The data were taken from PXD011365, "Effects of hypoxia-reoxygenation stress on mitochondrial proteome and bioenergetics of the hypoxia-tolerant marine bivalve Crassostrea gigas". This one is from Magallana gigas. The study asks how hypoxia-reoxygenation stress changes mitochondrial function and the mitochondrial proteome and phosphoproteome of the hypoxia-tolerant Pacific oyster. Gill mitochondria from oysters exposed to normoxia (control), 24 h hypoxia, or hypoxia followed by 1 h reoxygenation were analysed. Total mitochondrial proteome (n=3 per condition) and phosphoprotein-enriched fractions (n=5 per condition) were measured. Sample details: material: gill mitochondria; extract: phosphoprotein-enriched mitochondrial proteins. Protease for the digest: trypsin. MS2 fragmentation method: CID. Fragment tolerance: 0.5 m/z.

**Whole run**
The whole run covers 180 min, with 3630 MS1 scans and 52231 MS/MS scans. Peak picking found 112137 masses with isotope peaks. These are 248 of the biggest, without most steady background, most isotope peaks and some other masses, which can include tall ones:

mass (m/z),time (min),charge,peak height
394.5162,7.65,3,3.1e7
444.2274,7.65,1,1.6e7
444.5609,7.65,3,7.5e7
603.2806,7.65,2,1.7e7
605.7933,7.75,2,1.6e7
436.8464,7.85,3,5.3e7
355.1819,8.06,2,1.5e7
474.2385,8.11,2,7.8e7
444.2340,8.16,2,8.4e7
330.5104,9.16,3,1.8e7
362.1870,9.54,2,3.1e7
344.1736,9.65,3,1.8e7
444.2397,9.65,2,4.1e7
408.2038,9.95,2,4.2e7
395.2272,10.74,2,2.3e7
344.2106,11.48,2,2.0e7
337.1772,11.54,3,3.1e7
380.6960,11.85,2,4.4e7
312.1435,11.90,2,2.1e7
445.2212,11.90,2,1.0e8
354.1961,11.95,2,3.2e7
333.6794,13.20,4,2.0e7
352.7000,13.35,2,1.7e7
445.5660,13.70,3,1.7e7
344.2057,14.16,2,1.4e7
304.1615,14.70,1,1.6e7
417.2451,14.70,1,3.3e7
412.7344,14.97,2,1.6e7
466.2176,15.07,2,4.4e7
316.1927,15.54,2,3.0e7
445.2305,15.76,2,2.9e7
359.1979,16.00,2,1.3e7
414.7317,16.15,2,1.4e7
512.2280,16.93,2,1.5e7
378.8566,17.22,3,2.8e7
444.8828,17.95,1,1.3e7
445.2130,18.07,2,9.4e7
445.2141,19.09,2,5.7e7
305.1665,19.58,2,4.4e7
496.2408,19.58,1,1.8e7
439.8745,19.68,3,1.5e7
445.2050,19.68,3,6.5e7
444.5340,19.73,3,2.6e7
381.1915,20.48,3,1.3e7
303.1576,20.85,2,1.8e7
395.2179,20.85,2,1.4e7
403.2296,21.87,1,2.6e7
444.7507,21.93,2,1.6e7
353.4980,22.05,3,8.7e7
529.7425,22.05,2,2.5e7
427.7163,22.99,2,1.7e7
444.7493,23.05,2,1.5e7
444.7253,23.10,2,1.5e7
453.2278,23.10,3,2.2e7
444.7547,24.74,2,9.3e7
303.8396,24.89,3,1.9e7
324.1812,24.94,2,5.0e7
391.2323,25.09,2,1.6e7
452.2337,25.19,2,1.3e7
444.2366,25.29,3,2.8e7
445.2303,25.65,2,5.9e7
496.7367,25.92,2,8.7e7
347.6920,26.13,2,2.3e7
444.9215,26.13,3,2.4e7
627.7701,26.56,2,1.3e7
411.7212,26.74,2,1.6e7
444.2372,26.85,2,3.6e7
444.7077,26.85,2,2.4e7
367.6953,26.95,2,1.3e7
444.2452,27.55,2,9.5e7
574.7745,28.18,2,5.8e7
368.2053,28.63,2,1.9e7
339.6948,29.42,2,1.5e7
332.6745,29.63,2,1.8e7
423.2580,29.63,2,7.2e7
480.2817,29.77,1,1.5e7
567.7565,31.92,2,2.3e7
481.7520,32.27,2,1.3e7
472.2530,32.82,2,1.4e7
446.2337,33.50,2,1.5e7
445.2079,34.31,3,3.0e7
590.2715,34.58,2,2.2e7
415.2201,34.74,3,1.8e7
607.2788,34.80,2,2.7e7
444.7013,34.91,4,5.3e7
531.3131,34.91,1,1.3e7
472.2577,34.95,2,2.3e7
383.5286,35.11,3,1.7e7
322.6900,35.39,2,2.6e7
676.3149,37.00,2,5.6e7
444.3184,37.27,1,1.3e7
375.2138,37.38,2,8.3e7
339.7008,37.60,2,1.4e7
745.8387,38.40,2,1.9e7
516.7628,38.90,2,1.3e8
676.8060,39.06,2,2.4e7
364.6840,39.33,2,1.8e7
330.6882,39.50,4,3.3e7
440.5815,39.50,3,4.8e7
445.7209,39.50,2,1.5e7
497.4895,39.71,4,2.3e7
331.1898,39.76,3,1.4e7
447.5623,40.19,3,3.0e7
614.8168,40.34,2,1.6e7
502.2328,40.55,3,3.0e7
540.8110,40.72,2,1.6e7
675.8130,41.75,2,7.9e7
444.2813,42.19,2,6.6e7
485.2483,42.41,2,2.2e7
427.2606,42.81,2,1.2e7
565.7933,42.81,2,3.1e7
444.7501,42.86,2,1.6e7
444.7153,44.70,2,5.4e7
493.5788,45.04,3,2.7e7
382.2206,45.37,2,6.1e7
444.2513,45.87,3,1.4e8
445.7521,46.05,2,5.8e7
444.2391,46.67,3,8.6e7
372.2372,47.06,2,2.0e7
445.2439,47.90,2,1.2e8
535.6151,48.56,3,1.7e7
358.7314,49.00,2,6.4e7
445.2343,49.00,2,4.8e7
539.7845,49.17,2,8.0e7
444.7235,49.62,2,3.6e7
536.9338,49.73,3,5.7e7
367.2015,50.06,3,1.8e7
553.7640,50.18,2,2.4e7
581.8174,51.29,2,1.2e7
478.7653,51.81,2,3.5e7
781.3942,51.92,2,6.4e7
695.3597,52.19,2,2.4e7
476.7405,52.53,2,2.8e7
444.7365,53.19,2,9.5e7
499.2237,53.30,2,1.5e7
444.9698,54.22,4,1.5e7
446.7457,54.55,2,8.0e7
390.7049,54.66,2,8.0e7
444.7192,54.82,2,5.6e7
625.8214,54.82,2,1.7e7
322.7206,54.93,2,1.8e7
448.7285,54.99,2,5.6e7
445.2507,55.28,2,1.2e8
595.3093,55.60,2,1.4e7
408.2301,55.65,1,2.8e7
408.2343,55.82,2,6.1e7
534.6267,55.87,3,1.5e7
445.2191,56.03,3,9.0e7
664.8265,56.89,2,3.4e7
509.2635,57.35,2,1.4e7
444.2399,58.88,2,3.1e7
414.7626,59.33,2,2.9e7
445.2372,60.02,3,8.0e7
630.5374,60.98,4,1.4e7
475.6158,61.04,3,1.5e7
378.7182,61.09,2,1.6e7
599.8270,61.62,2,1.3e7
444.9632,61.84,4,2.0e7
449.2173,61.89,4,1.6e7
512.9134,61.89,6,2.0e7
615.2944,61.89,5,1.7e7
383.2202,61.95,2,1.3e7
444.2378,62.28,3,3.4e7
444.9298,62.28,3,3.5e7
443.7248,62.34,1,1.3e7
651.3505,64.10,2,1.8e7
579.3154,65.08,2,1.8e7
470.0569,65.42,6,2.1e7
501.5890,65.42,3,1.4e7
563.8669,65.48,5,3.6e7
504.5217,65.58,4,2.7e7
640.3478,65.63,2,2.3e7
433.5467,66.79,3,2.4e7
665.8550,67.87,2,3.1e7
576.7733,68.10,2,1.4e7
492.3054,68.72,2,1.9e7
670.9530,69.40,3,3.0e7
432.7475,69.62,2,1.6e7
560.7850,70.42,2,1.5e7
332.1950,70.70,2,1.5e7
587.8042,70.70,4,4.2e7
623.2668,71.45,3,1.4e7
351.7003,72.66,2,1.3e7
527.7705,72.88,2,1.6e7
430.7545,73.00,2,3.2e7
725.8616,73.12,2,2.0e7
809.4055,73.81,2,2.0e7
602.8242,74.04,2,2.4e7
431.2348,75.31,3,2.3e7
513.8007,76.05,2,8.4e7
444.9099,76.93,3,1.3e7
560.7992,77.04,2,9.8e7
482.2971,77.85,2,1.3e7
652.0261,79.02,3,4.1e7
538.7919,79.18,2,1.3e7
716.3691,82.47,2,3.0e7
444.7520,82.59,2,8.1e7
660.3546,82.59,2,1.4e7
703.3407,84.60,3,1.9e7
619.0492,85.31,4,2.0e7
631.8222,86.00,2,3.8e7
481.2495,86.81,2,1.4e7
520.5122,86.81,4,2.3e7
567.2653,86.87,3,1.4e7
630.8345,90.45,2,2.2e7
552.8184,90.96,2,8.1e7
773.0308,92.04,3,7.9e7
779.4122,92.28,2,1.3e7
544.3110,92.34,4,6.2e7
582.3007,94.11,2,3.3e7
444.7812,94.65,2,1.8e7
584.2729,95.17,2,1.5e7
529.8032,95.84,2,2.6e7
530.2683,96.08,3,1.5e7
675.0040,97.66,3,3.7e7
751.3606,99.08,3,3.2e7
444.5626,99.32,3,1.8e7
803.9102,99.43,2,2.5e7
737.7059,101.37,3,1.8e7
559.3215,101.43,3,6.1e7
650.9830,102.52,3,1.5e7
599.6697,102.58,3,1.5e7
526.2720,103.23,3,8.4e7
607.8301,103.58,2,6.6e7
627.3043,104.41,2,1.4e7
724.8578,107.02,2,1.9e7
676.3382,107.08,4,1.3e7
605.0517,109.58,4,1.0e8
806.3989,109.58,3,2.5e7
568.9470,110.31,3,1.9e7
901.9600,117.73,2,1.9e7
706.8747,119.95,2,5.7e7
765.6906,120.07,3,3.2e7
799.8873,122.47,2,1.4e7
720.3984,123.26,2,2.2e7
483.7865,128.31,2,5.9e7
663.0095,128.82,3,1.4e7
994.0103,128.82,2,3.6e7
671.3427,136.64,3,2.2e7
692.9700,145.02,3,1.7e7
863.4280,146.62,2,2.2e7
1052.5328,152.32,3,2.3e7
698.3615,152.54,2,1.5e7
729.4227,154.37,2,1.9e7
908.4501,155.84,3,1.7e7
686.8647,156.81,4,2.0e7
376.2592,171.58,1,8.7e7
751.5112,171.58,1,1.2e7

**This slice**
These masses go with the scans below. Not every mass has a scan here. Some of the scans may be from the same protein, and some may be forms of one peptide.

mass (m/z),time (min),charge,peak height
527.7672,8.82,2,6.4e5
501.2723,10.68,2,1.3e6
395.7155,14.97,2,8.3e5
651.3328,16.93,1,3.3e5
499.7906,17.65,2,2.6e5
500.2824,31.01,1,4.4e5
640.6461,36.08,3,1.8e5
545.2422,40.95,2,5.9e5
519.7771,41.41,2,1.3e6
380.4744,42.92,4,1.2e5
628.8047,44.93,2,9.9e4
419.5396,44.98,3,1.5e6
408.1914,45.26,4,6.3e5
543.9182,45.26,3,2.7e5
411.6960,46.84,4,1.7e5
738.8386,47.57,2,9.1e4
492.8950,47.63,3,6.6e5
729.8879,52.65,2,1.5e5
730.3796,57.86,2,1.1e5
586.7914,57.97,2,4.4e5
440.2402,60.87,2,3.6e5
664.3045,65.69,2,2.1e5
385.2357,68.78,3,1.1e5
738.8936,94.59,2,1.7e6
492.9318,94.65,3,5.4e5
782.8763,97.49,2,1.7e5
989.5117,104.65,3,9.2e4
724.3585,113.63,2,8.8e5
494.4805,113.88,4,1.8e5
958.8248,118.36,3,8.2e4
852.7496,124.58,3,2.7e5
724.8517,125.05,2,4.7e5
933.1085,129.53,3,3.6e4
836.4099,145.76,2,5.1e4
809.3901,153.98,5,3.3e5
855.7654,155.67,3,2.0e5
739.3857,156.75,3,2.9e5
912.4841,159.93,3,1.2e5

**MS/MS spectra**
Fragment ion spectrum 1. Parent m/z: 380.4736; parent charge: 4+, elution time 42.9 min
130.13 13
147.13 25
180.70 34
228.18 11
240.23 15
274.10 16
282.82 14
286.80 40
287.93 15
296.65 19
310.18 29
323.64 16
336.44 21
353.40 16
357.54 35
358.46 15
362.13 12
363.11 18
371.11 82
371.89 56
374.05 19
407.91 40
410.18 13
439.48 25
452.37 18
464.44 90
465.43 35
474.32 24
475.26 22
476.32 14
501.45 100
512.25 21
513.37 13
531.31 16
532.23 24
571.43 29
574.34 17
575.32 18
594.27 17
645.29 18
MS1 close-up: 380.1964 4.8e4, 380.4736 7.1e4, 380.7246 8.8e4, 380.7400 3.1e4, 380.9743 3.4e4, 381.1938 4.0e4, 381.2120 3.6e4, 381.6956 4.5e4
Peptide call: QRPPILIEPDGKR - 0.99
Source protein: Amine oxidase (A0A8W8I186, Magallana gigas)
Fragment ions: 180.70 (y3^2); 286.80 (y5^2); 407.91 (y7^2); 464.44 (y8^2); 240.23 (b4^2); 296.65 (b5^2); 353.40 (b6^2); 474.32 (b8^2); 574.34 (b5-H2O); 575.32 (b5-NH3); 571.43 (b10-H2O^2)

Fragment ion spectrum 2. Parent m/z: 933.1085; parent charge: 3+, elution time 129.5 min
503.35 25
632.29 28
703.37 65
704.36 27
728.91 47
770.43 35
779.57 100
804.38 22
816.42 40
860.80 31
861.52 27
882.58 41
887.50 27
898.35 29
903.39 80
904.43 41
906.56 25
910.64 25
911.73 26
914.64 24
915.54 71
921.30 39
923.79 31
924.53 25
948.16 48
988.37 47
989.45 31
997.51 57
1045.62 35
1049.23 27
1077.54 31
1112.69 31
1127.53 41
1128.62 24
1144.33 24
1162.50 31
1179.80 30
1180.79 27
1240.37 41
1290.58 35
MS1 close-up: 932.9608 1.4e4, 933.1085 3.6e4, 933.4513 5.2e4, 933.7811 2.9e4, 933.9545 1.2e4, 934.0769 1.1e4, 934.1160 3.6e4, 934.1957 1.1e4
Peptide call: FSDPEDIVC(pam)YTPQELNGQTISELK - 0.40
Source protein: Leucine-rich repeat-containing protein 15 (A0A8W8NE73, Magallana gigas), if the peptide is right
Fragment ions: 728.91 (y13^2); 779.57 (y14^2); 860.80 (y15^2); 948.16 (y16^2); 997.51 (y17^2); 804.38 (b7); 903.39 (b8); 1077.54 (b9); 1240.37 (b10); 904.43 (b8 13C)

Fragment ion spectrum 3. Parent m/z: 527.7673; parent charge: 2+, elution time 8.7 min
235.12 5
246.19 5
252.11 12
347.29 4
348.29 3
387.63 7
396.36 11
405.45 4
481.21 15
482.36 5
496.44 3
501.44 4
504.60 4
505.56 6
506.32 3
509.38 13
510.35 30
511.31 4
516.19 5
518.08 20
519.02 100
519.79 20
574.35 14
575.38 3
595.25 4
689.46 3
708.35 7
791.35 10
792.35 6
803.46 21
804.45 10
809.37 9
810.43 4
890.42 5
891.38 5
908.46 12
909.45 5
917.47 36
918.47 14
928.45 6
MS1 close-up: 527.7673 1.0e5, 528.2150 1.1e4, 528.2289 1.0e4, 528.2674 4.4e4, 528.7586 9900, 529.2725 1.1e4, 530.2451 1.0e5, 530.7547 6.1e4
Peptide call: HNNDNLTVK - 0.99
Source protein: SAM domain-containing protein (A0A8W8MZ98, Magallana gigas)
Fragment ions: 246.19 (y2); 347.29 (y3); 574.35 (y5); 689.46 (y6); 803.46 (y7); 917.47 (y8); 252.11 (b2); 481.21 (b4); 595.25 (b5); 708.35 (b6); 809.37 (b7); 908.46 (b8); 235.12 (b2-NH3); 791.35 (b7-H2O); 396.36 (b7-H2O^2); 890.42 (b8-H2O); 891.38 (b8-NH3); 519.02 (precursor-H2O^2); 482.36 (b4 13C); 575.38 (y5 13C); 804.45 (y7 13C); 810.43 (b7 13C); 909.45 (b8 13C); 918.47 (y8 13C)

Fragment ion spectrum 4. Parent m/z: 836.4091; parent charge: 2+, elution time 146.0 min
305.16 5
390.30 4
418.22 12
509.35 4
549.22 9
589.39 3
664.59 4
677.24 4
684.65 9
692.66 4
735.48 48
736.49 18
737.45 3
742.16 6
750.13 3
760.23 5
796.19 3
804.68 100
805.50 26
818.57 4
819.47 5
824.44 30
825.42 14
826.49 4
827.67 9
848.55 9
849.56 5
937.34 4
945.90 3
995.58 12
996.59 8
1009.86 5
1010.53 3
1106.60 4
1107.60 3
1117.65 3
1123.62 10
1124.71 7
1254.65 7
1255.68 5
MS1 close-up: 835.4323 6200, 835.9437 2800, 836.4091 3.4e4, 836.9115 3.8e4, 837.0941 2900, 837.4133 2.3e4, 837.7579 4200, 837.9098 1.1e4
Peptide call: (ac)-M(ox)DLMQFLPESFKK - 0.99
Source protein: Signal peptidase complex subunit 1 (A0A8W8K4P9, Magallana gigas)
Fragment ions: 509.35 (y4); 735.48 (y6); 848.55 (y7); 995.58 (y8); 1123.62 (y9); 1254.65 (y10); 684.65 (y11^2); 305.16 (b2); 418.22 (b3); 549.22 (b4); 677.24 (b5); 824.44 (b6); 937.34 (b7); 1106.60 (y9-NH3); 390.30 (a3); 827.67 (precursor-H2O^2); 736.49 (y6 13C); 825.42 (b6 13C); 849.56 (y7 13C); 996.59 (y8 13C); 1107.60 (y9-NH3 13C); 1124.71 (y9 13C); 1255.68 (y10 13C)

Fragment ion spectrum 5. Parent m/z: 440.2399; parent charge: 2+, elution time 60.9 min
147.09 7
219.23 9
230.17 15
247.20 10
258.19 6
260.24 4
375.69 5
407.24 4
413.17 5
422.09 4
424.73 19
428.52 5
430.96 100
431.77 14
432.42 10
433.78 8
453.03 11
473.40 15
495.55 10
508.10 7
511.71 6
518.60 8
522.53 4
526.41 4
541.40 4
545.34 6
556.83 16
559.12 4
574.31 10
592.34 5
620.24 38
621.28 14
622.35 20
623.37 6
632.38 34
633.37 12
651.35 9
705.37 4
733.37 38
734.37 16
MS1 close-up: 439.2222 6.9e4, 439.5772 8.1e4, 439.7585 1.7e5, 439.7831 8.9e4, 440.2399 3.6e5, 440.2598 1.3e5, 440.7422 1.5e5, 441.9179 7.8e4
Peptide call: no confident match

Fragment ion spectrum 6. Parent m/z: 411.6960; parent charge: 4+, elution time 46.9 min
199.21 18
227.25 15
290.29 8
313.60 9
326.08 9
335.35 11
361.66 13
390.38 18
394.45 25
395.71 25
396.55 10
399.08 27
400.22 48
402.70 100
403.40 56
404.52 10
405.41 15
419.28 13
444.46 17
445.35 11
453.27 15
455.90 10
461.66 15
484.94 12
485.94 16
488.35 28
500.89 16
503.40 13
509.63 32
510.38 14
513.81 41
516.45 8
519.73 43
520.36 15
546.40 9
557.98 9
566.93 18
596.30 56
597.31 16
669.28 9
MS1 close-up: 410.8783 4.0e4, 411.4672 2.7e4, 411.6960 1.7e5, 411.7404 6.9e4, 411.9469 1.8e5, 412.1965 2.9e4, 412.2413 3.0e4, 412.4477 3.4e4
Peptide call: SC(pam)HLNLVHSYEDR - 0.70
Source protein: SAM domain-containing protein (A0A8W8MZ98, Magallana gigas), if the peptide is right
Fragment ions: 290.29 (y2); 419.28 (y3); 669.28 (y5); 335.35 (y5^2); 453.27 (y7^2); 509.63 (y8^2); 566.93 (y9^2); 519.73 (y12^3); 399.08 (b3); 313.60 (b5^2); 488.35 (b8^2); 403.40 (y6^2 or b10-H2O^3)

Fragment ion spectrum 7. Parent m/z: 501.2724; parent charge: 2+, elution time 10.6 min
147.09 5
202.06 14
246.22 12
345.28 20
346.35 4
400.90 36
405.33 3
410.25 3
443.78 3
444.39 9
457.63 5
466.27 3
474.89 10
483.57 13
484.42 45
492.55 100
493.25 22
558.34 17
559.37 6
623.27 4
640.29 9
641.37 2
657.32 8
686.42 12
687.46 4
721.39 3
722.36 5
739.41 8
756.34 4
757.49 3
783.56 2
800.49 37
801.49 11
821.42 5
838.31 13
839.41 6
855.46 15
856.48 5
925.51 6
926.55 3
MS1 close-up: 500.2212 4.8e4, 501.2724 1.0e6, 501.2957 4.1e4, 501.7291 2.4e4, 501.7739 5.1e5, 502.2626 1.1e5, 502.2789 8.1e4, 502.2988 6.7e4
Peptide call: SNNQNVVVK - 0.99
Source protein: Retinol dehydrogenase 13 (A0A8W8I872, Magallana gigas)
Fragment ions: 147.09 (y1); 246.22 (y2); 345.28 (y3); 444.39 (y4); 558.34 (y5); 686.42 (y6); 800.49 (y7); 400.90 (y7^2); 202.06 (b2); 657.32 (b6); 756.34 (b7); 855.46 (b8); 783.56 (y7-NH3); 640.29 (b6-NH3); 739.41 (b7-NH3); 492.55 (precursor-H2O^2); 493.25 (precursor-NH3^2); 559.37 (y5 13C); 641.37 (b6-NH3 13C); 687.46 (y6 13C); 801.49 (y7 13C); 856.48 (b8 13C)

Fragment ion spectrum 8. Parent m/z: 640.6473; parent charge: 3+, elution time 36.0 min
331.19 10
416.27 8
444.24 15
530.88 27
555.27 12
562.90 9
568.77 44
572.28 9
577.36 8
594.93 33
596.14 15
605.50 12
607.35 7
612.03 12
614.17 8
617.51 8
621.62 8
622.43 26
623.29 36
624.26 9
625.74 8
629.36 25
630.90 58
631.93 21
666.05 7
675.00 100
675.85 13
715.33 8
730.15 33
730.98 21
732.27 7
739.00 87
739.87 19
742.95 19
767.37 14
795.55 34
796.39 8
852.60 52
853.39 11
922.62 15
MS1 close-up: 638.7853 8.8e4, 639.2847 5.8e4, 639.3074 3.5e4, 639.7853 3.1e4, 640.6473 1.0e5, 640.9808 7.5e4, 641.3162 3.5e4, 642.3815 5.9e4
Peptide call: SENLQC(cam)KPPVNSYQQK - 0.90
Source protein: Amine oxidase (A0A8W8I186, Magallana gigas)
Fragment ions: 767.37 (y6); 594.93 (y10^2); 675.00 (y11^2); 739.00 (y12^2); 795.55 (y13^2); 852.60 (y14^2); 612.03 (y15^3); 331.19 (b3); 444.24 (b4); 572.28 (b5); 732.27 (b6); 577.36 (b10^2); 666.05 (y11-H2O^2); 555.27 (b5-NH3); 715.33 (b6-NH3); 416.27 (a4); 530.88 (y9^2 or y13^3)

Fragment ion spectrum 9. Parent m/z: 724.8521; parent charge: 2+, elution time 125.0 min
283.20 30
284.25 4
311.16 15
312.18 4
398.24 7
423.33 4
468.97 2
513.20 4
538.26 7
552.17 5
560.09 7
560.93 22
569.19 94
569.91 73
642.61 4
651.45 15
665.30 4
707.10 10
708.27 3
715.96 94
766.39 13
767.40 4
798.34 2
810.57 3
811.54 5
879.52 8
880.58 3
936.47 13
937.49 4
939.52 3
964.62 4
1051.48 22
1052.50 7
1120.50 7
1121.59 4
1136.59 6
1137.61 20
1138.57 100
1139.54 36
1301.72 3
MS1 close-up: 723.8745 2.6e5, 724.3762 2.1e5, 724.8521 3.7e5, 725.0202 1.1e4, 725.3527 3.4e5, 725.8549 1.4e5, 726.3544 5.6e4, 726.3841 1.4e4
Peptide call: FYSN(deam)GIDLDYLK - 0.98
Source protein: Uncharacterized protein (A0A8W8KGK4, Magallana gigas)
Fragment ions: 423.33 (y3); 538.26 (y4); 766.39 (y6); 879.52 (y7); 936.47 (y8); 468.97 (y8^2); 1051.48 (y9); 1138.57 (y10); 569.91 (y10^2); 1301.72 (y11); 311.16 (b2); 398.24 (b3); 513.20 (b4); 798.34 (b7); 1120.50 (y10-H2O); 560.93 (y10-H2O^2); 552.17 (b5-H2O); 665.30 (b6-H2O); 283.20 (a2); 651.45 (y5 or y11^2); 715.96 (precursor-H2O^2); 767.40 (y6 13C); 880.58 (y7 13C); 937.49 (y8 13C); 1052.50 (y9 13C); 1139.54 (y10 13C)

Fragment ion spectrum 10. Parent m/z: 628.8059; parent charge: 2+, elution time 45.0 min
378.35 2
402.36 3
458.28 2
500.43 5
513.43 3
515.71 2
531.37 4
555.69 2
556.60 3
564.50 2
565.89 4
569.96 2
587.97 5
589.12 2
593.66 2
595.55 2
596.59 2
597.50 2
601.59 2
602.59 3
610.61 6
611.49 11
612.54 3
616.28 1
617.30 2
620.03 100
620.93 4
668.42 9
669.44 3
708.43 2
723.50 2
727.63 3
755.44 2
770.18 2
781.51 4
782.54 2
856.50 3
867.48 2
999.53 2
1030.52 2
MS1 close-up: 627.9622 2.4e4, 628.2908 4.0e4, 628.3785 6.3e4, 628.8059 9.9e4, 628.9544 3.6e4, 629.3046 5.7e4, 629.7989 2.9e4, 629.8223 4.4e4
Peptide call: EQSMIHELNR - 0.99
Source protein: Translocon Sec61/SecY plug domain-containing protein (A0A8W8M8E6, Magallana gigas)
Fragment ions: 402.36 (y3); 531.37 (y4); 668.42 (y5); 781.51 (y6); 999.53 (y8); 500.43 (y8^2); 564.50 (y9^2); 513.43 (y4-H2O); 458.28 (b4-H2O); 620.03 (precursor-H2O^2); 669.44 (y5 13C); 782.54 (y6 13C)

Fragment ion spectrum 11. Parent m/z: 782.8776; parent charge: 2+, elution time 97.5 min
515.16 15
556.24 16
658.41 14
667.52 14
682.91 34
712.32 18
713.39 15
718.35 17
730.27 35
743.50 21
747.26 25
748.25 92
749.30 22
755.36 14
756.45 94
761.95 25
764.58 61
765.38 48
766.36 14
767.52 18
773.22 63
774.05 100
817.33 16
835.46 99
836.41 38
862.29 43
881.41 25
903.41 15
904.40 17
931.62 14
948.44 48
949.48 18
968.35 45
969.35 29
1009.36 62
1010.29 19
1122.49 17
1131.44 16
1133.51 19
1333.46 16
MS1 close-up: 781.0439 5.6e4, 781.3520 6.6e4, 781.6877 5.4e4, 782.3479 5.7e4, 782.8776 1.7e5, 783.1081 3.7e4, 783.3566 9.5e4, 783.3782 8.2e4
Peptide call: GDGDSGQLSPLEYVK - 0.90
Source protein: Solute carrier family 12 member 9 (A0A8W8K0L9, Magallana gigas)
Fragment ions: 748.25 (y6); 835.46 (y7); 948.44 (y8); 1133.51 (y10); 730.27 (b8); 817.33 (b9); 712.32 (b8-H2O); 1009.36 (b11-H2O); 774.05 (precursor-H2O^2); 749.30 (y6 13C); 836.41 (y7 13C); 949.48 (y8 13C); 1010.29 (b11-H2O 13C)

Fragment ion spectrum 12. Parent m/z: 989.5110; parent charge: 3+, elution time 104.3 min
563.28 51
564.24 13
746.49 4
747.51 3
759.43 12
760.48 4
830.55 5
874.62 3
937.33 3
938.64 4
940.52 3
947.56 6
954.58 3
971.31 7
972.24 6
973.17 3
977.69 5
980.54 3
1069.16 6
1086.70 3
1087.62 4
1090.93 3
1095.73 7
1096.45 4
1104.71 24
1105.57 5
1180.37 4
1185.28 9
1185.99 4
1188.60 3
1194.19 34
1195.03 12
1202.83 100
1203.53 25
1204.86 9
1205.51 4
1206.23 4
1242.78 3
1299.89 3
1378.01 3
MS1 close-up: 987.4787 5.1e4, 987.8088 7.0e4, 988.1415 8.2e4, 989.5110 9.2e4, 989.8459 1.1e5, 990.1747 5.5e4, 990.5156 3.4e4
Peptide call: STVINHPPPVNFFISNEENAPVPPPPR - 0.60
Source protein: Leucine-rich repeat-containing protein 15 (A0A8W8NE73, Magallana gigas), if the peptide is right
Fragment ions: 563.28 (y5); 759.43 (y7); 830.55 (y8); 947.56 (b17^2); 1069.16 (b19^2); 1104.71 (b20^2); 1202.83 (b22^2 or y11); 564.24 (y5 13C); 760.48 (y7 13C)

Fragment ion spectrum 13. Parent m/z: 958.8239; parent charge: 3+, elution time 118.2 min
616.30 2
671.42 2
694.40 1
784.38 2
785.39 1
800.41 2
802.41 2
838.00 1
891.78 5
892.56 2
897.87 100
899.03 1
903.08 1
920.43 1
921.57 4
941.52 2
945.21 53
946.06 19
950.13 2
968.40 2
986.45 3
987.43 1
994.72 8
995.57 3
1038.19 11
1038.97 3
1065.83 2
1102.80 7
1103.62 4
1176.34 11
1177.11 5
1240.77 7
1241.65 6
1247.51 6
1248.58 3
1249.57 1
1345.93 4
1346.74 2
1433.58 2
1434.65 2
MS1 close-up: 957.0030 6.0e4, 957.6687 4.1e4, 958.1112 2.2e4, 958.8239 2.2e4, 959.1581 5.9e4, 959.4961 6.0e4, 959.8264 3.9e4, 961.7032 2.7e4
Peptide call: LAPIEFESVPENIQSGVTIETEDTKK - 0.90
Source protein: a variant or close relative of CAF17 C-terminal domain-containing protein (A0A8W8ILY7, Magallana gigas)
Fragment ions: 945.21 (y17^2); 994.72 (y18^2); 1038.19 (y19^2); 1102.80 (y20^2); 1176.34 (y21^2); 1240.77 (y22^2); 1345.93 (y24^2); 897.87 (y24^3); 986.45 (b9); 987.43 (b9 13C)

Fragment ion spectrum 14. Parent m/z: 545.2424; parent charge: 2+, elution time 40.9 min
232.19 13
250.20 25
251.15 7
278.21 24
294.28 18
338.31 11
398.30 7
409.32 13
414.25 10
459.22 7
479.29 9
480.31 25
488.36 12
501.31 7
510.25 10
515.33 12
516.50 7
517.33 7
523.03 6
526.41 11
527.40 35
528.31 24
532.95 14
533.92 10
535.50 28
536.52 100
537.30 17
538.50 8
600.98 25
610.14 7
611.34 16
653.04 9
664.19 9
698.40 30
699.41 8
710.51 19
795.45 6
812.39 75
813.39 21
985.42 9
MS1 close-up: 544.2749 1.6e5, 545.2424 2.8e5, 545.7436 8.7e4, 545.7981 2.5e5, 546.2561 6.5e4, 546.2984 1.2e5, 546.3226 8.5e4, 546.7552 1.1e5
Peptide call: NYNSMAAYR - 0.99
Source protein: Retinol dehydrogenase 13 (A0A8W8I872, Magallana gigas)
Fragment ions: 338.31 (y2); 409.32 (y3); 480.31 (y4); 611.34 (y5); 698.40 (y6); 812.39 (y7); 488.36 (y8^2); 278.21 (b2); 479.29 (b4); 795.45 (y7-NH3); 250.20 (a2); 536.52 (precursor-H2O^2); 699.41 (y6 13C); 813.39 (y7 13C)

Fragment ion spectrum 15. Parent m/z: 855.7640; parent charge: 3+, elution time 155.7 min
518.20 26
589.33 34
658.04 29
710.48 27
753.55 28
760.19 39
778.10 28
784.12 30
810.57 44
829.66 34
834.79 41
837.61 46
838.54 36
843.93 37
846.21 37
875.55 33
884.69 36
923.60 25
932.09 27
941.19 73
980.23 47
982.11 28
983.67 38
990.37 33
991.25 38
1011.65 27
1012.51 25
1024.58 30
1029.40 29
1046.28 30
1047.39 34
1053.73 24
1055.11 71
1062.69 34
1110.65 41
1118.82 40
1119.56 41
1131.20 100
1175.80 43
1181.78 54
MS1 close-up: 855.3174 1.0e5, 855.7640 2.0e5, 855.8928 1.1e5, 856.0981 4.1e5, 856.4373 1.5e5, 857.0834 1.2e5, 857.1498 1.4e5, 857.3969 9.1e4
Peptide call: TPLQGAQTTIYC(pam)AVEESLANVTGK - 0.35
Source protein: Retinol dehydrogenase 13 (A0A8W8I872, Magallana gigas), if the peptide is right
Fragment ions: 518.20 (y5); 589.33 (y6); 1047.39 (y10); 778.10 (y14^2); 834.79 (y15^2); 1011.65 (b10); 710.48 (b13^2); 760.19 (b14^2); 1024.58 (b19^2); 1131.20 (b21^2); 1181.78 (b22^2); 1029.40 (y10-H2O); 923.60 (b17-H2O^2)

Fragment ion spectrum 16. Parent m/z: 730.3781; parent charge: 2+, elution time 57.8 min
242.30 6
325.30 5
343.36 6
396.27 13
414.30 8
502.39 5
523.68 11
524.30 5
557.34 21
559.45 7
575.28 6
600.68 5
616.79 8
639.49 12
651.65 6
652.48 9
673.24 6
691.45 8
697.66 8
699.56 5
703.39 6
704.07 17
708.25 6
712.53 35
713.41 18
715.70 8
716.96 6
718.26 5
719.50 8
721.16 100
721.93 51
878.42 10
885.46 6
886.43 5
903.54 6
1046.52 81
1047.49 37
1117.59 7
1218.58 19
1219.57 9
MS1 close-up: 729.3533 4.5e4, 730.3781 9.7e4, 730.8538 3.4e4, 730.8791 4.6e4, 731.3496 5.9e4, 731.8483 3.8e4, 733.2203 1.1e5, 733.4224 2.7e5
Peptide call: LQTAPAGTYPN(deam)GIR - 0.80
Source protein: Mitochondrial carnitine/acylcarnitine carrier protein (CGI_10023360, K1Q3V9, Magallana gigas), if the peptide is right
Fragment ions: 557.34 (y5); 878.42 (y8); 1046.52 (y10); 523.68 (y10^2); 1117.59 (y11); 559.45 (y11^2); 1218.58 (y12); 242.30 (b2); 343.36 (b3); 414.30 (b4); 639.49 (b7); 903.54 (b9); 703.39 (y6-NH3); 325.30 (b3-H2O); 396.27 (b4-H2O); 885.46 (b9-H2O); 721.16 (precursor-H2O^2); 1047.49 (y10 13C); 1219.57 (y12 13C)

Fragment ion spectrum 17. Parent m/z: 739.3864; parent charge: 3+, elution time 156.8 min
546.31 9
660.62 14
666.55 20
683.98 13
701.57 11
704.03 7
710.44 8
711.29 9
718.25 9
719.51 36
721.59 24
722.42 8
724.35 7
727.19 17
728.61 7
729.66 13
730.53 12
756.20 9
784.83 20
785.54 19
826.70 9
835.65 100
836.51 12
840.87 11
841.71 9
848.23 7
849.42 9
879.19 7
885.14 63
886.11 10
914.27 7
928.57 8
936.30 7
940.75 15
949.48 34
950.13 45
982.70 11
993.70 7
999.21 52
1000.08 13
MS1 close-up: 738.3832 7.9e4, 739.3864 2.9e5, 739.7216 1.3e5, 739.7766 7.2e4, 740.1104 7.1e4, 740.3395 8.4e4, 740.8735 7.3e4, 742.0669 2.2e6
Peptide call: AFVEVTMANTVSEGLQHLLR selected as M+1 - 0.80 or AFVEVTMAN(deam)TVSEGLQHLLR - 0.05
Source protein: Solute carrier family 12 member 9 (A0A8W8K0L9, Magallana gigas)
Fragment ions for the first candidate: 683.98 (y12^2); 719.51 (y13^2); 784.83 (y14^2); 835.65 (y15^2); 885.14 (y16^2); 949.48 (y17^2); 999.21 (y18^2); 546.31 (b5); 849.42 (b8); 666.55 (y5 or y18^3)

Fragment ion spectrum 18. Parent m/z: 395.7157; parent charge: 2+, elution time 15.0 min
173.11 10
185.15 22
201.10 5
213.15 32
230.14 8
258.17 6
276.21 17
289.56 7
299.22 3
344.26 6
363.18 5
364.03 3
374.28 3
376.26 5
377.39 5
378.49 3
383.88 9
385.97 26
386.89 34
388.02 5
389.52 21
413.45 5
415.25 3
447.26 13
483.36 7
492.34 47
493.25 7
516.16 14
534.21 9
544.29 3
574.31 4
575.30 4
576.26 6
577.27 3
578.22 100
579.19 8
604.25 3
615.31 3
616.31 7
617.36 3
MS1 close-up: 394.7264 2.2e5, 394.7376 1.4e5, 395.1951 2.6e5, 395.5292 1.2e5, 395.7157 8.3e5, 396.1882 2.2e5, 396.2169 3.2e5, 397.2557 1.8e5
Peptide call: VIMASNR - 0.99
Source protein: Translocon Sec61/SecY plug domain-containing protein (A0A8W8M8E6, Magallana gigas)
Fragment ions: 376.26 (y3); 447.26 (y4); 578.22 (y5); 213.15 (b2); 344.26 (b3); 415.25 (b4); 616.31 (b6); 185.15 (a2); 386.89 (precursor-H2O^2); 579.19 (y5 13C); 617.36 (b6 13C)

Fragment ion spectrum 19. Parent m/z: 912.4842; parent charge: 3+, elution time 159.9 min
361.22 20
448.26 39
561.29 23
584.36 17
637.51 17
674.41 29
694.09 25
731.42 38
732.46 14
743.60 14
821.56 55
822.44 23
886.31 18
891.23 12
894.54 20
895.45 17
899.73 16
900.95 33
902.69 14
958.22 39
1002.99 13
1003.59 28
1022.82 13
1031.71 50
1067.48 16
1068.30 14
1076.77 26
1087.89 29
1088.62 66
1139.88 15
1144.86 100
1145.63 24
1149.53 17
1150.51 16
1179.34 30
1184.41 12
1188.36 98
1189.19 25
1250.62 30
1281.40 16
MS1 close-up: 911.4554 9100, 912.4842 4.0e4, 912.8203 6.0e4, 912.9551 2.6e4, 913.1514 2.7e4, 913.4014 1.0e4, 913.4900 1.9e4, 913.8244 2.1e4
Peptide call: LQGADVFPFLQGLVTNDVFLLSGER - 0.90
Source protein: CAF17 C-terminal domain-containing protein (A0A8W8ILY7, Magallana gigas)
Fragment ions: 361.22 (y3); 448.26 (y4); 561.29 (y5); 674.41 (y6); 821.56 (y7); 1149.53 (y10); 1250.62 (y11); 1002.99 (y18^2); 1076.77 (y19^2); 584.36 (b6); 731.42 (b7); 1088.62 (b10); 637.51 (b12^2); 694.09 (b13^2); 743.60 (b14^2); 958.22 (b18^2); 1031.71 (b19^2); 1144.86 (b21^2); 1188.36 (b22^2); 1281.40 (b24^2); 899.73 (b17-H2O^2); 1022.82 (b19-H2O^2); 1179.34 (b22-H2O^2); 732.46 (b7 13C); 822.44 (y7 13C)

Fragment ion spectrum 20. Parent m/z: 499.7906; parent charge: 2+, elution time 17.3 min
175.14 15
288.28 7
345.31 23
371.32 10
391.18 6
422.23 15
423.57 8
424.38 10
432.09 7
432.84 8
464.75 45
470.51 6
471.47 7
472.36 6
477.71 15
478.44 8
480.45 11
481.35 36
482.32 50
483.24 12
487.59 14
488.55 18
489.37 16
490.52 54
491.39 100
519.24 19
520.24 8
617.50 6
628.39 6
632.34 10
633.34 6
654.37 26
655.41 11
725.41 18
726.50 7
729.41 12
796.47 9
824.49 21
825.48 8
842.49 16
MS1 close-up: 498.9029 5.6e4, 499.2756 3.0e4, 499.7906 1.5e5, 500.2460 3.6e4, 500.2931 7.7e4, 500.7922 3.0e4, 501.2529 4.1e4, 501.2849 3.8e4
Peptide call: RITGPEAVR - 0.99
Source protein: Uncharacterized protein (A0A8W8KGK4, Magallana gigas)
Fragment ions: 175.14 (y1); 345.31 (y3); 628.39 (y6); 729.41 (y7); 842.49 (y8); 422.23 (y8^2); 371.32 (b3); 654.37 (b6); 725.41 (b7); 824.49 (b8); 796.47 (a8); 490.52 (precursor-H2O^2); 655.41 (b6 13C); 726.50 (b7 13C)

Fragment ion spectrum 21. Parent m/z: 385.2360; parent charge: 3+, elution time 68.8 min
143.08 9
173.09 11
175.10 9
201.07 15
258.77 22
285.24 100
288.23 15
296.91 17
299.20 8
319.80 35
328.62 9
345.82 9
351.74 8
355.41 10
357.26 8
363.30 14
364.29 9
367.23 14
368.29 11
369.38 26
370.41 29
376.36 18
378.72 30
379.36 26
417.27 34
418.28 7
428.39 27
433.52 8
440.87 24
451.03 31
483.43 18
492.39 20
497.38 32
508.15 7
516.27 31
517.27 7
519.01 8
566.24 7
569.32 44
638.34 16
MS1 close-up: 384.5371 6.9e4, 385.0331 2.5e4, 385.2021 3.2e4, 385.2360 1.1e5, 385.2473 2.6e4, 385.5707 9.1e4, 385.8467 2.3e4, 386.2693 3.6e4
Peptide call: SLPAISSPLIR - 0.99
Source protein: DEAD/DEAH-box helicase domain-containing protein (A0A8W8KTZ8, Magallana gigas)
Fragment ions: 175.10 (y1); 288.23 (y2); 201.07 (b2); 369.38 (b4); 569.32 (b6); 285.24 (b6^2); 328.62 (b7^2); 319.80 (b7-H2O^2); 173.09 (a2); 379.36 (precursor-H2O^3)

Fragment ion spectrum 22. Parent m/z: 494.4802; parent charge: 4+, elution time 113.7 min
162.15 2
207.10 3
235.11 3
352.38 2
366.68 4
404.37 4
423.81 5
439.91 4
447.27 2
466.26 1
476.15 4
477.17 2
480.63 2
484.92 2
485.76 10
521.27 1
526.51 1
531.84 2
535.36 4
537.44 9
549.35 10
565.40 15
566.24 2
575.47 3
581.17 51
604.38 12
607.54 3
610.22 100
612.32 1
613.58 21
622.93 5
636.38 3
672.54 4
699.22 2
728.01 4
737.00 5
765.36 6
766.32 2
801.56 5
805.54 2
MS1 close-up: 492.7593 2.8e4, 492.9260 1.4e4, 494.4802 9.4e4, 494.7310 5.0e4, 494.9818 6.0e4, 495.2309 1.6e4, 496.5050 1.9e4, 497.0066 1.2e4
Peptide call: FSMHEVDNHIEDFLNK - 0.99
Source protein: Nardilysin (A0A8W8J0G1, Magallana gigas)
Fragment ions: 636.38 (y5); 765.36 (y6); 439.91 (y7^2); 565.40 (y9^2); 622.93 (y10^2); 672.54 (y11^2); 737.00 (y12^2); 805.54 (y13^2); 537.44 (y13^3); 581.17 (y14^3); 610.22 (y15^3); 235.11 (b2); 423.81 (b7^2); 549.35 (b9^2); 801.56 (b13^2); 207.10 (a2); 485.76 (b12^3 or y12-H2O^3); 766.32 (y6 13C)

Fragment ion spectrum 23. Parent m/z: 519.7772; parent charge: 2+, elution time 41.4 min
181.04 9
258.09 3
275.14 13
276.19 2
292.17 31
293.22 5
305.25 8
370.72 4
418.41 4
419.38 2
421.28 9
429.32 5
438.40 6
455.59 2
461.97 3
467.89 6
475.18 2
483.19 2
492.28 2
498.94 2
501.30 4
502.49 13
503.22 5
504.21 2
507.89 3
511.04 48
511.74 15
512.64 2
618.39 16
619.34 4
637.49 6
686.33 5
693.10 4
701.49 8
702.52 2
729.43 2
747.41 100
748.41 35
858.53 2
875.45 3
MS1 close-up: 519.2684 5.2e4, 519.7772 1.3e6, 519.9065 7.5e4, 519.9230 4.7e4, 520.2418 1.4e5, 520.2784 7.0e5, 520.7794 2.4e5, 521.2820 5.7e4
Peptide call: YQEVTIGTK - 0.99
Source protein: Copper transport protein (A0A8W8LHJ7, Magallana gigas)
Fragment ions: 305.25 (y3); 418.41 (y4); 618.39 (y6); 747.41 (y7); 438.40 (y8^2); 292.17 (b2); 421.28 (b3); 501.30 (y5-H2O); 729.43 (y7-H2O); 429.32 (y8-H2O^2); 275.14 (b2-NH3); 503.22 (b4-NH3); 492.28 (a4); 511.04 (precursor-H2O^2); 511.74 (precursor-NH3^2); 504.21 (b4-NH3 13C); 619.34 (y6 13C); 748.41 (y7 13C)

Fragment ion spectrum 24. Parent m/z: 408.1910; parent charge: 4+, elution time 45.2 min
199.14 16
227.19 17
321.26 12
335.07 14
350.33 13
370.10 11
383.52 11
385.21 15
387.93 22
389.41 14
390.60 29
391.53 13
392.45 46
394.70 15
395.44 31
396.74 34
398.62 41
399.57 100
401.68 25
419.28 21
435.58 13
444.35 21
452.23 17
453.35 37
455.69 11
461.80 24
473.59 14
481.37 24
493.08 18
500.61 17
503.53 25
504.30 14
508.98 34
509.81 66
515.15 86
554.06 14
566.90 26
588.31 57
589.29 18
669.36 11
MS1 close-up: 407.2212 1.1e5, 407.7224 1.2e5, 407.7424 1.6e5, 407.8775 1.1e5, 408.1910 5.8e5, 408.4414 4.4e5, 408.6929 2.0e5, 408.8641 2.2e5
Peptide call: SC(cam)HLNLVHSYEDR - 0.99
Source protein: SAM domain-containing protein (A0A8W8MZ98, Magallana gigas)
Fragment ions: 419.28 (y3); 669.36 (y5); 453.35 (y7^2); 509.81 (y8^2); 566.90 (y9^2); 461.80 (y11^3); 515.15 (y12^3); 385.21 (b3); 481.37 (b8^2)

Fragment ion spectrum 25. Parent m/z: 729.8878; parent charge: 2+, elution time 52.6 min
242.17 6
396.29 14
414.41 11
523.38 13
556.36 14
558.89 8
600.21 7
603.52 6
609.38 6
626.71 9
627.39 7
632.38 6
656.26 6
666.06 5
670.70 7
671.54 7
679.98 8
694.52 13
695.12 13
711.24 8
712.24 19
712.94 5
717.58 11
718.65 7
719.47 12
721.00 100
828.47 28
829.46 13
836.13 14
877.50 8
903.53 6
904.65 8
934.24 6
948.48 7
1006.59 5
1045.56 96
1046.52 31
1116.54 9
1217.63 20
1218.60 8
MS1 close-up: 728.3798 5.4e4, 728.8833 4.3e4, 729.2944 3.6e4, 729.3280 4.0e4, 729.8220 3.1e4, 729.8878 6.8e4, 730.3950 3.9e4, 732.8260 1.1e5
Peptide call: LQTAPAGTYPNGIR - 0.99
Source protein: Mitochondrial carnitine/acylcarnitine carrier protein (CGI_10023360, K1Q3V9, Magallana gigas)
Fragment ions: 556.36 (y5); 719.47 (y6); 877.50 (y8); 948.48 (y9); 1045.56 (y10); 523.38 (y10^2); 1116.54 (y11); 558.89 (y11^2); 1217.63 (y12); 609.38 (y12^2); 242.17 (b2); 414.41 (b4); 903.53 (b9); 396.29 (b4-H2O); 721.00 (precursor-H2O^2); 1046.52 (y10 13C); 1218.60 (y12 13C)

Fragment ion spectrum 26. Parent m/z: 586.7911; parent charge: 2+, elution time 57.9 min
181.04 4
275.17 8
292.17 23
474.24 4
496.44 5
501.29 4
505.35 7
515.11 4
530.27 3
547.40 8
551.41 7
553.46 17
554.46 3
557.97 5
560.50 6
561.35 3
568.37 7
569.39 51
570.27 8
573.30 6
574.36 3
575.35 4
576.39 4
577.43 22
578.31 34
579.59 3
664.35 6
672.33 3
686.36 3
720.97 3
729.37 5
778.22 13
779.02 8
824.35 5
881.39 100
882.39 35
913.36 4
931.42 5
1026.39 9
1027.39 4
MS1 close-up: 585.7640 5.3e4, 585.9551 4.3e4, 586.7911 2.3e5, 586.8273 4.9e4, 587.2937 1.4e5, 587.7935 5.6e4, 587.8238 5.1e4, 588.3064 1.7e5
Peptide call: YQGC(cam)YQLIK - 0.99
Source protein: Chitin-binding type-2 domain-containing protein (A0A8W8JJG4, Magallana gigas)
Fragment ions: 501.29 (y4); 664.35 (y5); 824.35 (y6); 881.39 (y7); 505.35 (y8^2); 292.17 (b2); 672.33 (b5); 913.36 (b7); 1026.39 (b8); 275.17 (b2-NH3); 882.39 (y7 13C); 1027.39 (b8 13C)

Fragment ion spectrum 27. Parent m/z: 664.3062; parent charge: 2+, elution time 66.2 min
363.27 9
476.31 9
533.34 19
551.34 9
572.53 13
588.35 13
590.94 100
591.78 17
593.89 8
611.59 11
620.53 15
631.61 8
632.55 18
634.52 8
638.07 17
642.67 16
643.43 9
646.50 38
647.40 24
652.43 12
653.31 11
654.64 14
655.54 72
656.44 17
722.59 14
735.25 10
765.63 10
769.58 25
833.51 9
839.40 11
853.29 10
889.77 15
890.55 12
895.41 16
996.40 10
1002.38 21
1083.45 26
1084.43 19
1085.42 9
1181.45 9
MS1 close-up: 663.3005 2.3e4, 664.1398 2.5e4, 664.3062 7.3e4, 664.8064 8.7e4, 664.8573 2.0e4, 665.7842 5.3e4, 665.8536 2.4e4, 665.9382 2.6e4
Peptide call: FPSTC(cam)C(cam)VLTDK - 0.99
Source protein: Tetraspanin (A0A8W8NH91, Magallana gigas)
Fragment ions: 363.27 (y3); 476.31 (y4); 895.41 (y7); 996.40 (y8); 1083.45 (y9); 590.94 (y10^2); 1181.45 (b10); 735.25 (y6 or b6-H2O); 655.54 (precursor-H2O^2); 1084.43 (y9 13C)

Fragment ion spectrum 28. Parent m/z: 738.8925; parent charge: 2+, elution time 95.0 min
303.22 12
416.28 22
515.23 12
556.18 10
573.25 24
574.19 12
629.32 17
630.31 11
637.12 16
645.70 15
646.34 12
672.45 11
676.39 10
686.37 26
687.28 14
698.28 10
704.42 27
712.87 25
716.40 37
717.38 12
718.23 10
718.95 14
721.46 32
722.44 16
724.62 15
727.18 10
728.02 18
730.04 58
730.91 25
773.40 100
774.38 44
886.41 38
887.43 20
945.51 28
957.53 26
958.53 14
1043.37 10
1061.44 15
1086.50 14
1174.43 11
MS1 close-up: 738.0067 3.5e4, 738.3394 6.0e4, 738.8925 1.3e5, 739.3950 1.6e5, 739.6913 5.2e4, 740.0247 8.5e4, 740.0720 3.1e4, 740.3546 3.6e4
Peptide call: SVGFEALGSNVIQR - 0.99
Source protein: Uncharacterized protein (A0A8W8KGK4, Magallana gigas)
Fragment ions: 303.22 (y2); 416.28 (y3); 515.23 (y4); 629.32 (y5); 716.40 (y6); 773.40 (y7); 886.41 (y8); 957.53 (y9); 1086.50 (y10); 704.42 (b7); 1061.44 (b11); 698.28 (y6-H2O); 573.25 (b6-H2O); 686.37 (b7-H2O); 676.39 (a7); 730.04 (precursor-H2O^2); 574.19 (b6-H2O 13C); 687.28 (b7-H2O 13C); 717.38 (y6 13C); 774.38 (y7 13C); 887.43 (y8 13C); 958.53 (y9 13C)

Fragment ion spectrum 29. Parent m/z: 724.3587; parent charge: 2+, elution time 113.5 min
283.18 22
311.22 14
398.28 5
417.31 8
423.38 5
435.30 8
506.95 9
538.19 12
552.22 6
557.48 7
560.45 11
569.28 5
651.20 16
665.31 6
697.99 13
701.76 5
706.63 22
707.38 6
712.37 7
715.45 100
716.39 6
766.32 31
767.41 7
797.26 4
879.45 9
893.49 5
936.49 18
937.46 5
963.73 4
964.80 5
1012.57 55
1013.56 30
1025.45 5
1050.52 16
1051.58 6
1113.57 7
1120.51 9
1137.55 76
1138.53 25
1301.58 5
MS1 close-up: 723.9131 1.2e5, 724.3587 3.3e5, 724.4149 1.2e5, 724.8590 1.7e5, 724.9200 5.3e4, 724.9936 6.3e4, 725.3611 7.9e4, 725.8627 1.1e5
Against scan 9, this peptide measures about 0.99 Da lighter. The peaks in common include that scan's b2, b3, y3, y4, y6, y7 and y8.
Peptide call: FYSNGIDLDYLK - 0.99
Source protein: Uncharacterized protein (A0A8W8KGK4, Magallana gigas)
Fragment ions: 423.38 (y3); 538.19 (y4); 766.32 (y6); 879.45 (y7); 936.49 (y8); 1050.52 (y9); 1137.55 (y10); 311.22 (b2); 398.28 (b3); 797.26 (b7); 1025.45 (b9); 1301.58 (b11); 1120.51 (y10-NH3); 560.45 (y10-H2O^2); 552.22 (b5-NH3); 665.31 (b6-NH3); 893.49 (b8-NH3); 283.18 (a2); 651.20 (y5 or y11^2); 715.45 (precursor-H2O^2); 767.41 (y6 13C); 937.46 (y8 13C); 1051.58 (y9 13C); 1138.53 (y10 13C)

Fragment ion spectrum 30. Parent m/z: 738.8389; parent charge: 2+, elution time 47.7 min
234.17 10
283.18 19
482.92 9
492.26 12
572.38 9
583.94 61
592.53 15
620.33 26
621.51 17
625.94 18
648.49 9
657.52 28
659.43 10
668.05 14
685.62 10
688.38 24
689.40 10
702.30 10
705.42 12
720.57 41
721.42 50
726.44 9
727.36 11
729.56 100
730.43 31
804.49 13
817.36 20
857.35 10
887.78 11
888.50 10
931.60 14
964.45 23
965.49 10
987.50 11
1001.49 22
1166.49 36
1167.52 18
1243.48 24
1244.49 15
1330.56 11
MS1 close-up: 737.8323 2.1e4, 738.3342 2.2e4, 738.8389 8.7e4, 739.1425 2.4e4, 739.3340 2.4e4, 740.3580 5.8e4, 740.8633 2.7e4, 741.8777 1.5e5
Peptide call: YFSDC(cam)AIKEESK - 0.99
Source protein: Retinol dehydrogenase 13 (A0A8W8I872, Magallana gigas)
Fragment ions: 234.17 (y2); 492.26 (y4); 620.33 (y5); 804.49 (y7); 964.45 (y8); 482.92 (y8^2); 1166.49 (y10); 583.94 (y10^2); 657.52 (y11^2); 857.35 (b7); 1243.48 (b10); 1330.56 (b11); 283.18 (a2); 729.56 (precursor-H2O^2); 965.49 (y8 13C); 1167.52 (y10 13C); 1244.49 (b10 13C)

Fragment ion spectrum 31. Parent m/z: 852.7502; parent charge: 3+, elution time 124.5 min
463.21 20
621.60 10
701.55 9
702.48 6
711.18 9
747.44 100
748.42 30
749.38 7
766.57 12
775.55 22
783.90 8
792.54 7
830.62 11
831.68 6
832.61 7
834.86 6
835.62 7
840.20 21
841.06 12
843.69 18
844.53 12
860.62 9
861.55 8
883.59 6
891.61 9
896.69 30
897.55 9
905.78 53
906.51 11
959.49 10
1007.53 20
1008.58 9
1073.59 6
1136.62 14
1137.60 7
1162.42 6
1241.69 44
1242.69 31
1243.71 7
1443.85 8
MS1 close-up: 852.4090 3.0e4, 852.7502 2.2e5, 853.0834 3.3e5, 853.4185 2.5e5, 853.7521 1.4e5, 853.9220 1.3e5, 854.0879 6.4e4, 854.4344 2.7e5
Peptide call: LLHYIDQSADTYEFIPMDAVSK - 0.90
Source protein: SAM domain-containing protein (A0A8W8MZ98, Magallana gigas)
Fragment ions: 747.44 (y7); 860.62 (y8); 1007.53 (y9); 1136.62 (y10); 883.59 (b7); 711.18 (b12^2); 775.55 (b13^2); 905.78 (b15^2); 1162.42 (b20^2); 766.57 (b13-H2O^2); 840.20 (b14-H2O^2); 896.69 (b15-H2O^2); 748.42 (y7 13C); 1008.58 (y9 13C); 1137.60 (y10 13C)

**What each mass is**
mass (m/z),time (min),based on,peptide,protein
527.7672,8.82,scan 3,HNNDNLTVK,SAM domain-containing protein (A0A8W8MZ98)
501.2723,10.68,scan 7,SNNQNVVVK,Retinol dehydrogenase 13 (A0A8W8I872)
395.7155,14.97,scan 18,VIMASNR,Translocon Sec61/SecY plug domain-containing protein (A0A8W8M8E6)
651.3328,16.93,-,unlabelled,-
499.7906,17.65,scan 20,RITGPEAVR,Uncharacterized protein (A0A8W8KGK4)
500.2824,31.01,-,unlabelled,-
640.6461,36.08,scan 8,SENLQC(cam)KPPVNSYQQK,Amine oxidase (A0A8W8I186)
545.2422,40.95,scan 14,NYNSMAAYR,Retinol dehydrogenase 13 (A0A8W8I872)
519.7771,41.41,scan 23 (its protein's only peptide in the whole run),YQEVTIGTK,Copper transport protein (A0A8W8LHJ7) (rests on one peptide)
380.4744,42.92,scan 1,QRPPILIEPDGKR,Amine oxidase (A0A8W8I186)
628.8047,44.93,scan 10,EQSMIHELNR,Translocon Sec61/SecY plug domain-containing protein (A0A8W8M8E6)
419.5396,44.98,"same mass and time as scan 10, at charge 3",EQSMIHELNR,Translocon Sec61/SecY plug domain-containing protein (A0A8W8M8E6)
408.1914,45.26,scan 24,SC(cam)HLNLVHSYEDR,SAM domain-containing protein (A0A8W8MZ98)
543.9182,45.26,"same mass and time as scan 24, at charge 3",SC(cam)HLNLVHSYEDR,SAM domain-containing protein (A0A8W8MZ98)
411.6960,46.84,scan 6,SC(pam)HLNLVHSYEDR (uncertain),"SAM domain-containing protein (A0A8W8MZ98), if the peptide is right"
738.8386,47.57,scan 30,YFSDC(cam)AIKEESK,Retinol dehydrogenase 13 (A0A8W8I872)
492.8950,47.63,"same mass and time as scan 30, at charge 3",YFSDC(cam)AIKEESK,Retinol dehydrogenase 13 (A0A8W8I872)
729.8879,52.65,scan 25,LQTAPAGTYPNGIR,Mitochondrial carnitine/acylcarnitine carrier protein (K1Q3V9)
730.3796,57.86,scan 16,LQTAPAGTYPN(deam)GIR (uncertain),"Mitochondrial carnitine/acylcarnitine carrier protein (K1Q3V9), if the peptide is right"
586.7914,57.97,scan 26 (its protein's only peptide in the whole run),YQGC(cam)YQLIK,Chitin-binding type-2 domain-containing protein (A0A8W8JJG4) (rests on one peptide)
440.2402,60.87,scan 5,unlabelled,-
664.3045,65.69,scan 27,FPSTC(cam)C(cam)VLTDK,Tetraspanin (A0A8W8NH91)
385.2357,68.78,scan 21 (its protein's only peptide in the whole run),SLPAISSPLIR,DEAD/DEAH-box helicase domain-containing protein (A0A8W8KTZ8) (rests on one peptide)
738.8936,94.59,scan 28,SVGFEALGSNVIQR,Uncharacterized protein (A0A8W8KGK4)
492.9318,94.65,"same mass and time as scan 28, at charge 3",SVGFEALGSNVIQR,Uncharacterized protein (A0A8W8KGK4)
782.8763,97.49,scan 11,GDGDSGQLSPLEYVK,Solute carrier family 12 member 9 (A0A8W8K0L9)
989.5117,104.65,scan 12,STVINHPPPVNFFISNEENAPVPPPPR (uncertain),"Leucine-rich repeat-containing protein 15 (A0A8W8NE73), if the peptide is right"
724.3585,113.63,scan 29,FYSNGIDLDYLK,Uncharacterized protein (A0A8W8KGK4)
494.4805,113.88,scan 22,FSMHEVDNHIEDFLNK,Nardilysin (A0A8W8J0G1)
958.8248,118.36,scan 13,LAPIEFESVPENIQSGVTIETEDTKK,a variant or close relative of CAF17 C-terminal domain-containing protein (A0A8W8ILY7)
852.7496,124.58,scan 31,LLHYIDQSADTYEFIPMDAVSK,SAM domain-containing protein (A0A8W8MZ98)
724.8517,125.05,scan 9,FYSN(deam)GIDLDYLK,Uncharacterized protein (A0A8W8KGK4)
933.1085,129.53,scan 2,FSDPEDIVC(pam)YTPQELNGQTISELK (only a guess),"Leucine-rich repeat-containing protein 15 (A0A8W8NE73), if the peptide is right"
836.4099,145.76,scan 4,(ac)-M(ox)DLMQFLPESFKK,Signal peptidase complex subunit 1 (A0A8W8K4P9)
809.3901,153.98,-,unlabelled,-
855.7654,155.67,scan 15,TPLQGAQTTIYC(pam)AVEESLANVTGK (only a guess),"Retinol dehydrogenase 13 (A0A8W8I872), if the peptide is right"
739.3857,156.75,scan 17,AFVEVTMANTVSEGLQHLLR selected as M+1 (uncertain),Solute carrier family 12 member 9 (A0A8W8K0L9)
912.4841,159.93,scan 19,LQGADVFPFLQGLVTNDVFLLSGER,CAF17 C-terminal domain-containing protein (A0A8W8ILY7)

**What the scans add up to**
- Scans 1 and 8: 2 peptides of Amine oxidase (A0A8W8I186, Magallana gigas). These scans cover residues 366-378 and 807-822 of its 841 residues.
- Scans 3, 24 and 31: 3 peptides of SAM domain-containing protein (A0A8W8MZ98, Magallana gigas). These scans cover residues 90-98, 219-231 and 341-362 of its 489 residues. Scan 6 may belong here too.
- Scans 7, 14 and 30: 3 peptides of Retinol dehydrogenase 13 (A0A8W8I872, Magallana gigas). These scans cover residues 98-106, 205-213 and 299-310 of its 333 residues. Scan 15 may belong here too.
- Scans 9, 20, 28 and 29: 3 peptides of Uncharacterized protein (A0A8W8KGK4, Magallana gigas). These scans cover residues 56-67, 162-170 and 189-202 of its 224 residues.
- Scans 10 and 18: 2 peptides of Translocon Sec61/SecY plug domain-containing protein (A0A8W8M8E6, Magallana gigas). These scans cover residues 67-73 and 406-415 of its 476 residues.
- Scans 11 and 17: 2 peptides of Solute carrier family 12 member 9 (A0A8W8K0L9, Magallana gigas). These scans cover residues 626-645 and 703-717 of its 926 residues.
- Scans 13 and 19: 2 peptides of CAF17 C-terminal domain-containing protein (A0A8W8ILY7, Magallana gigas) or of its close relatives.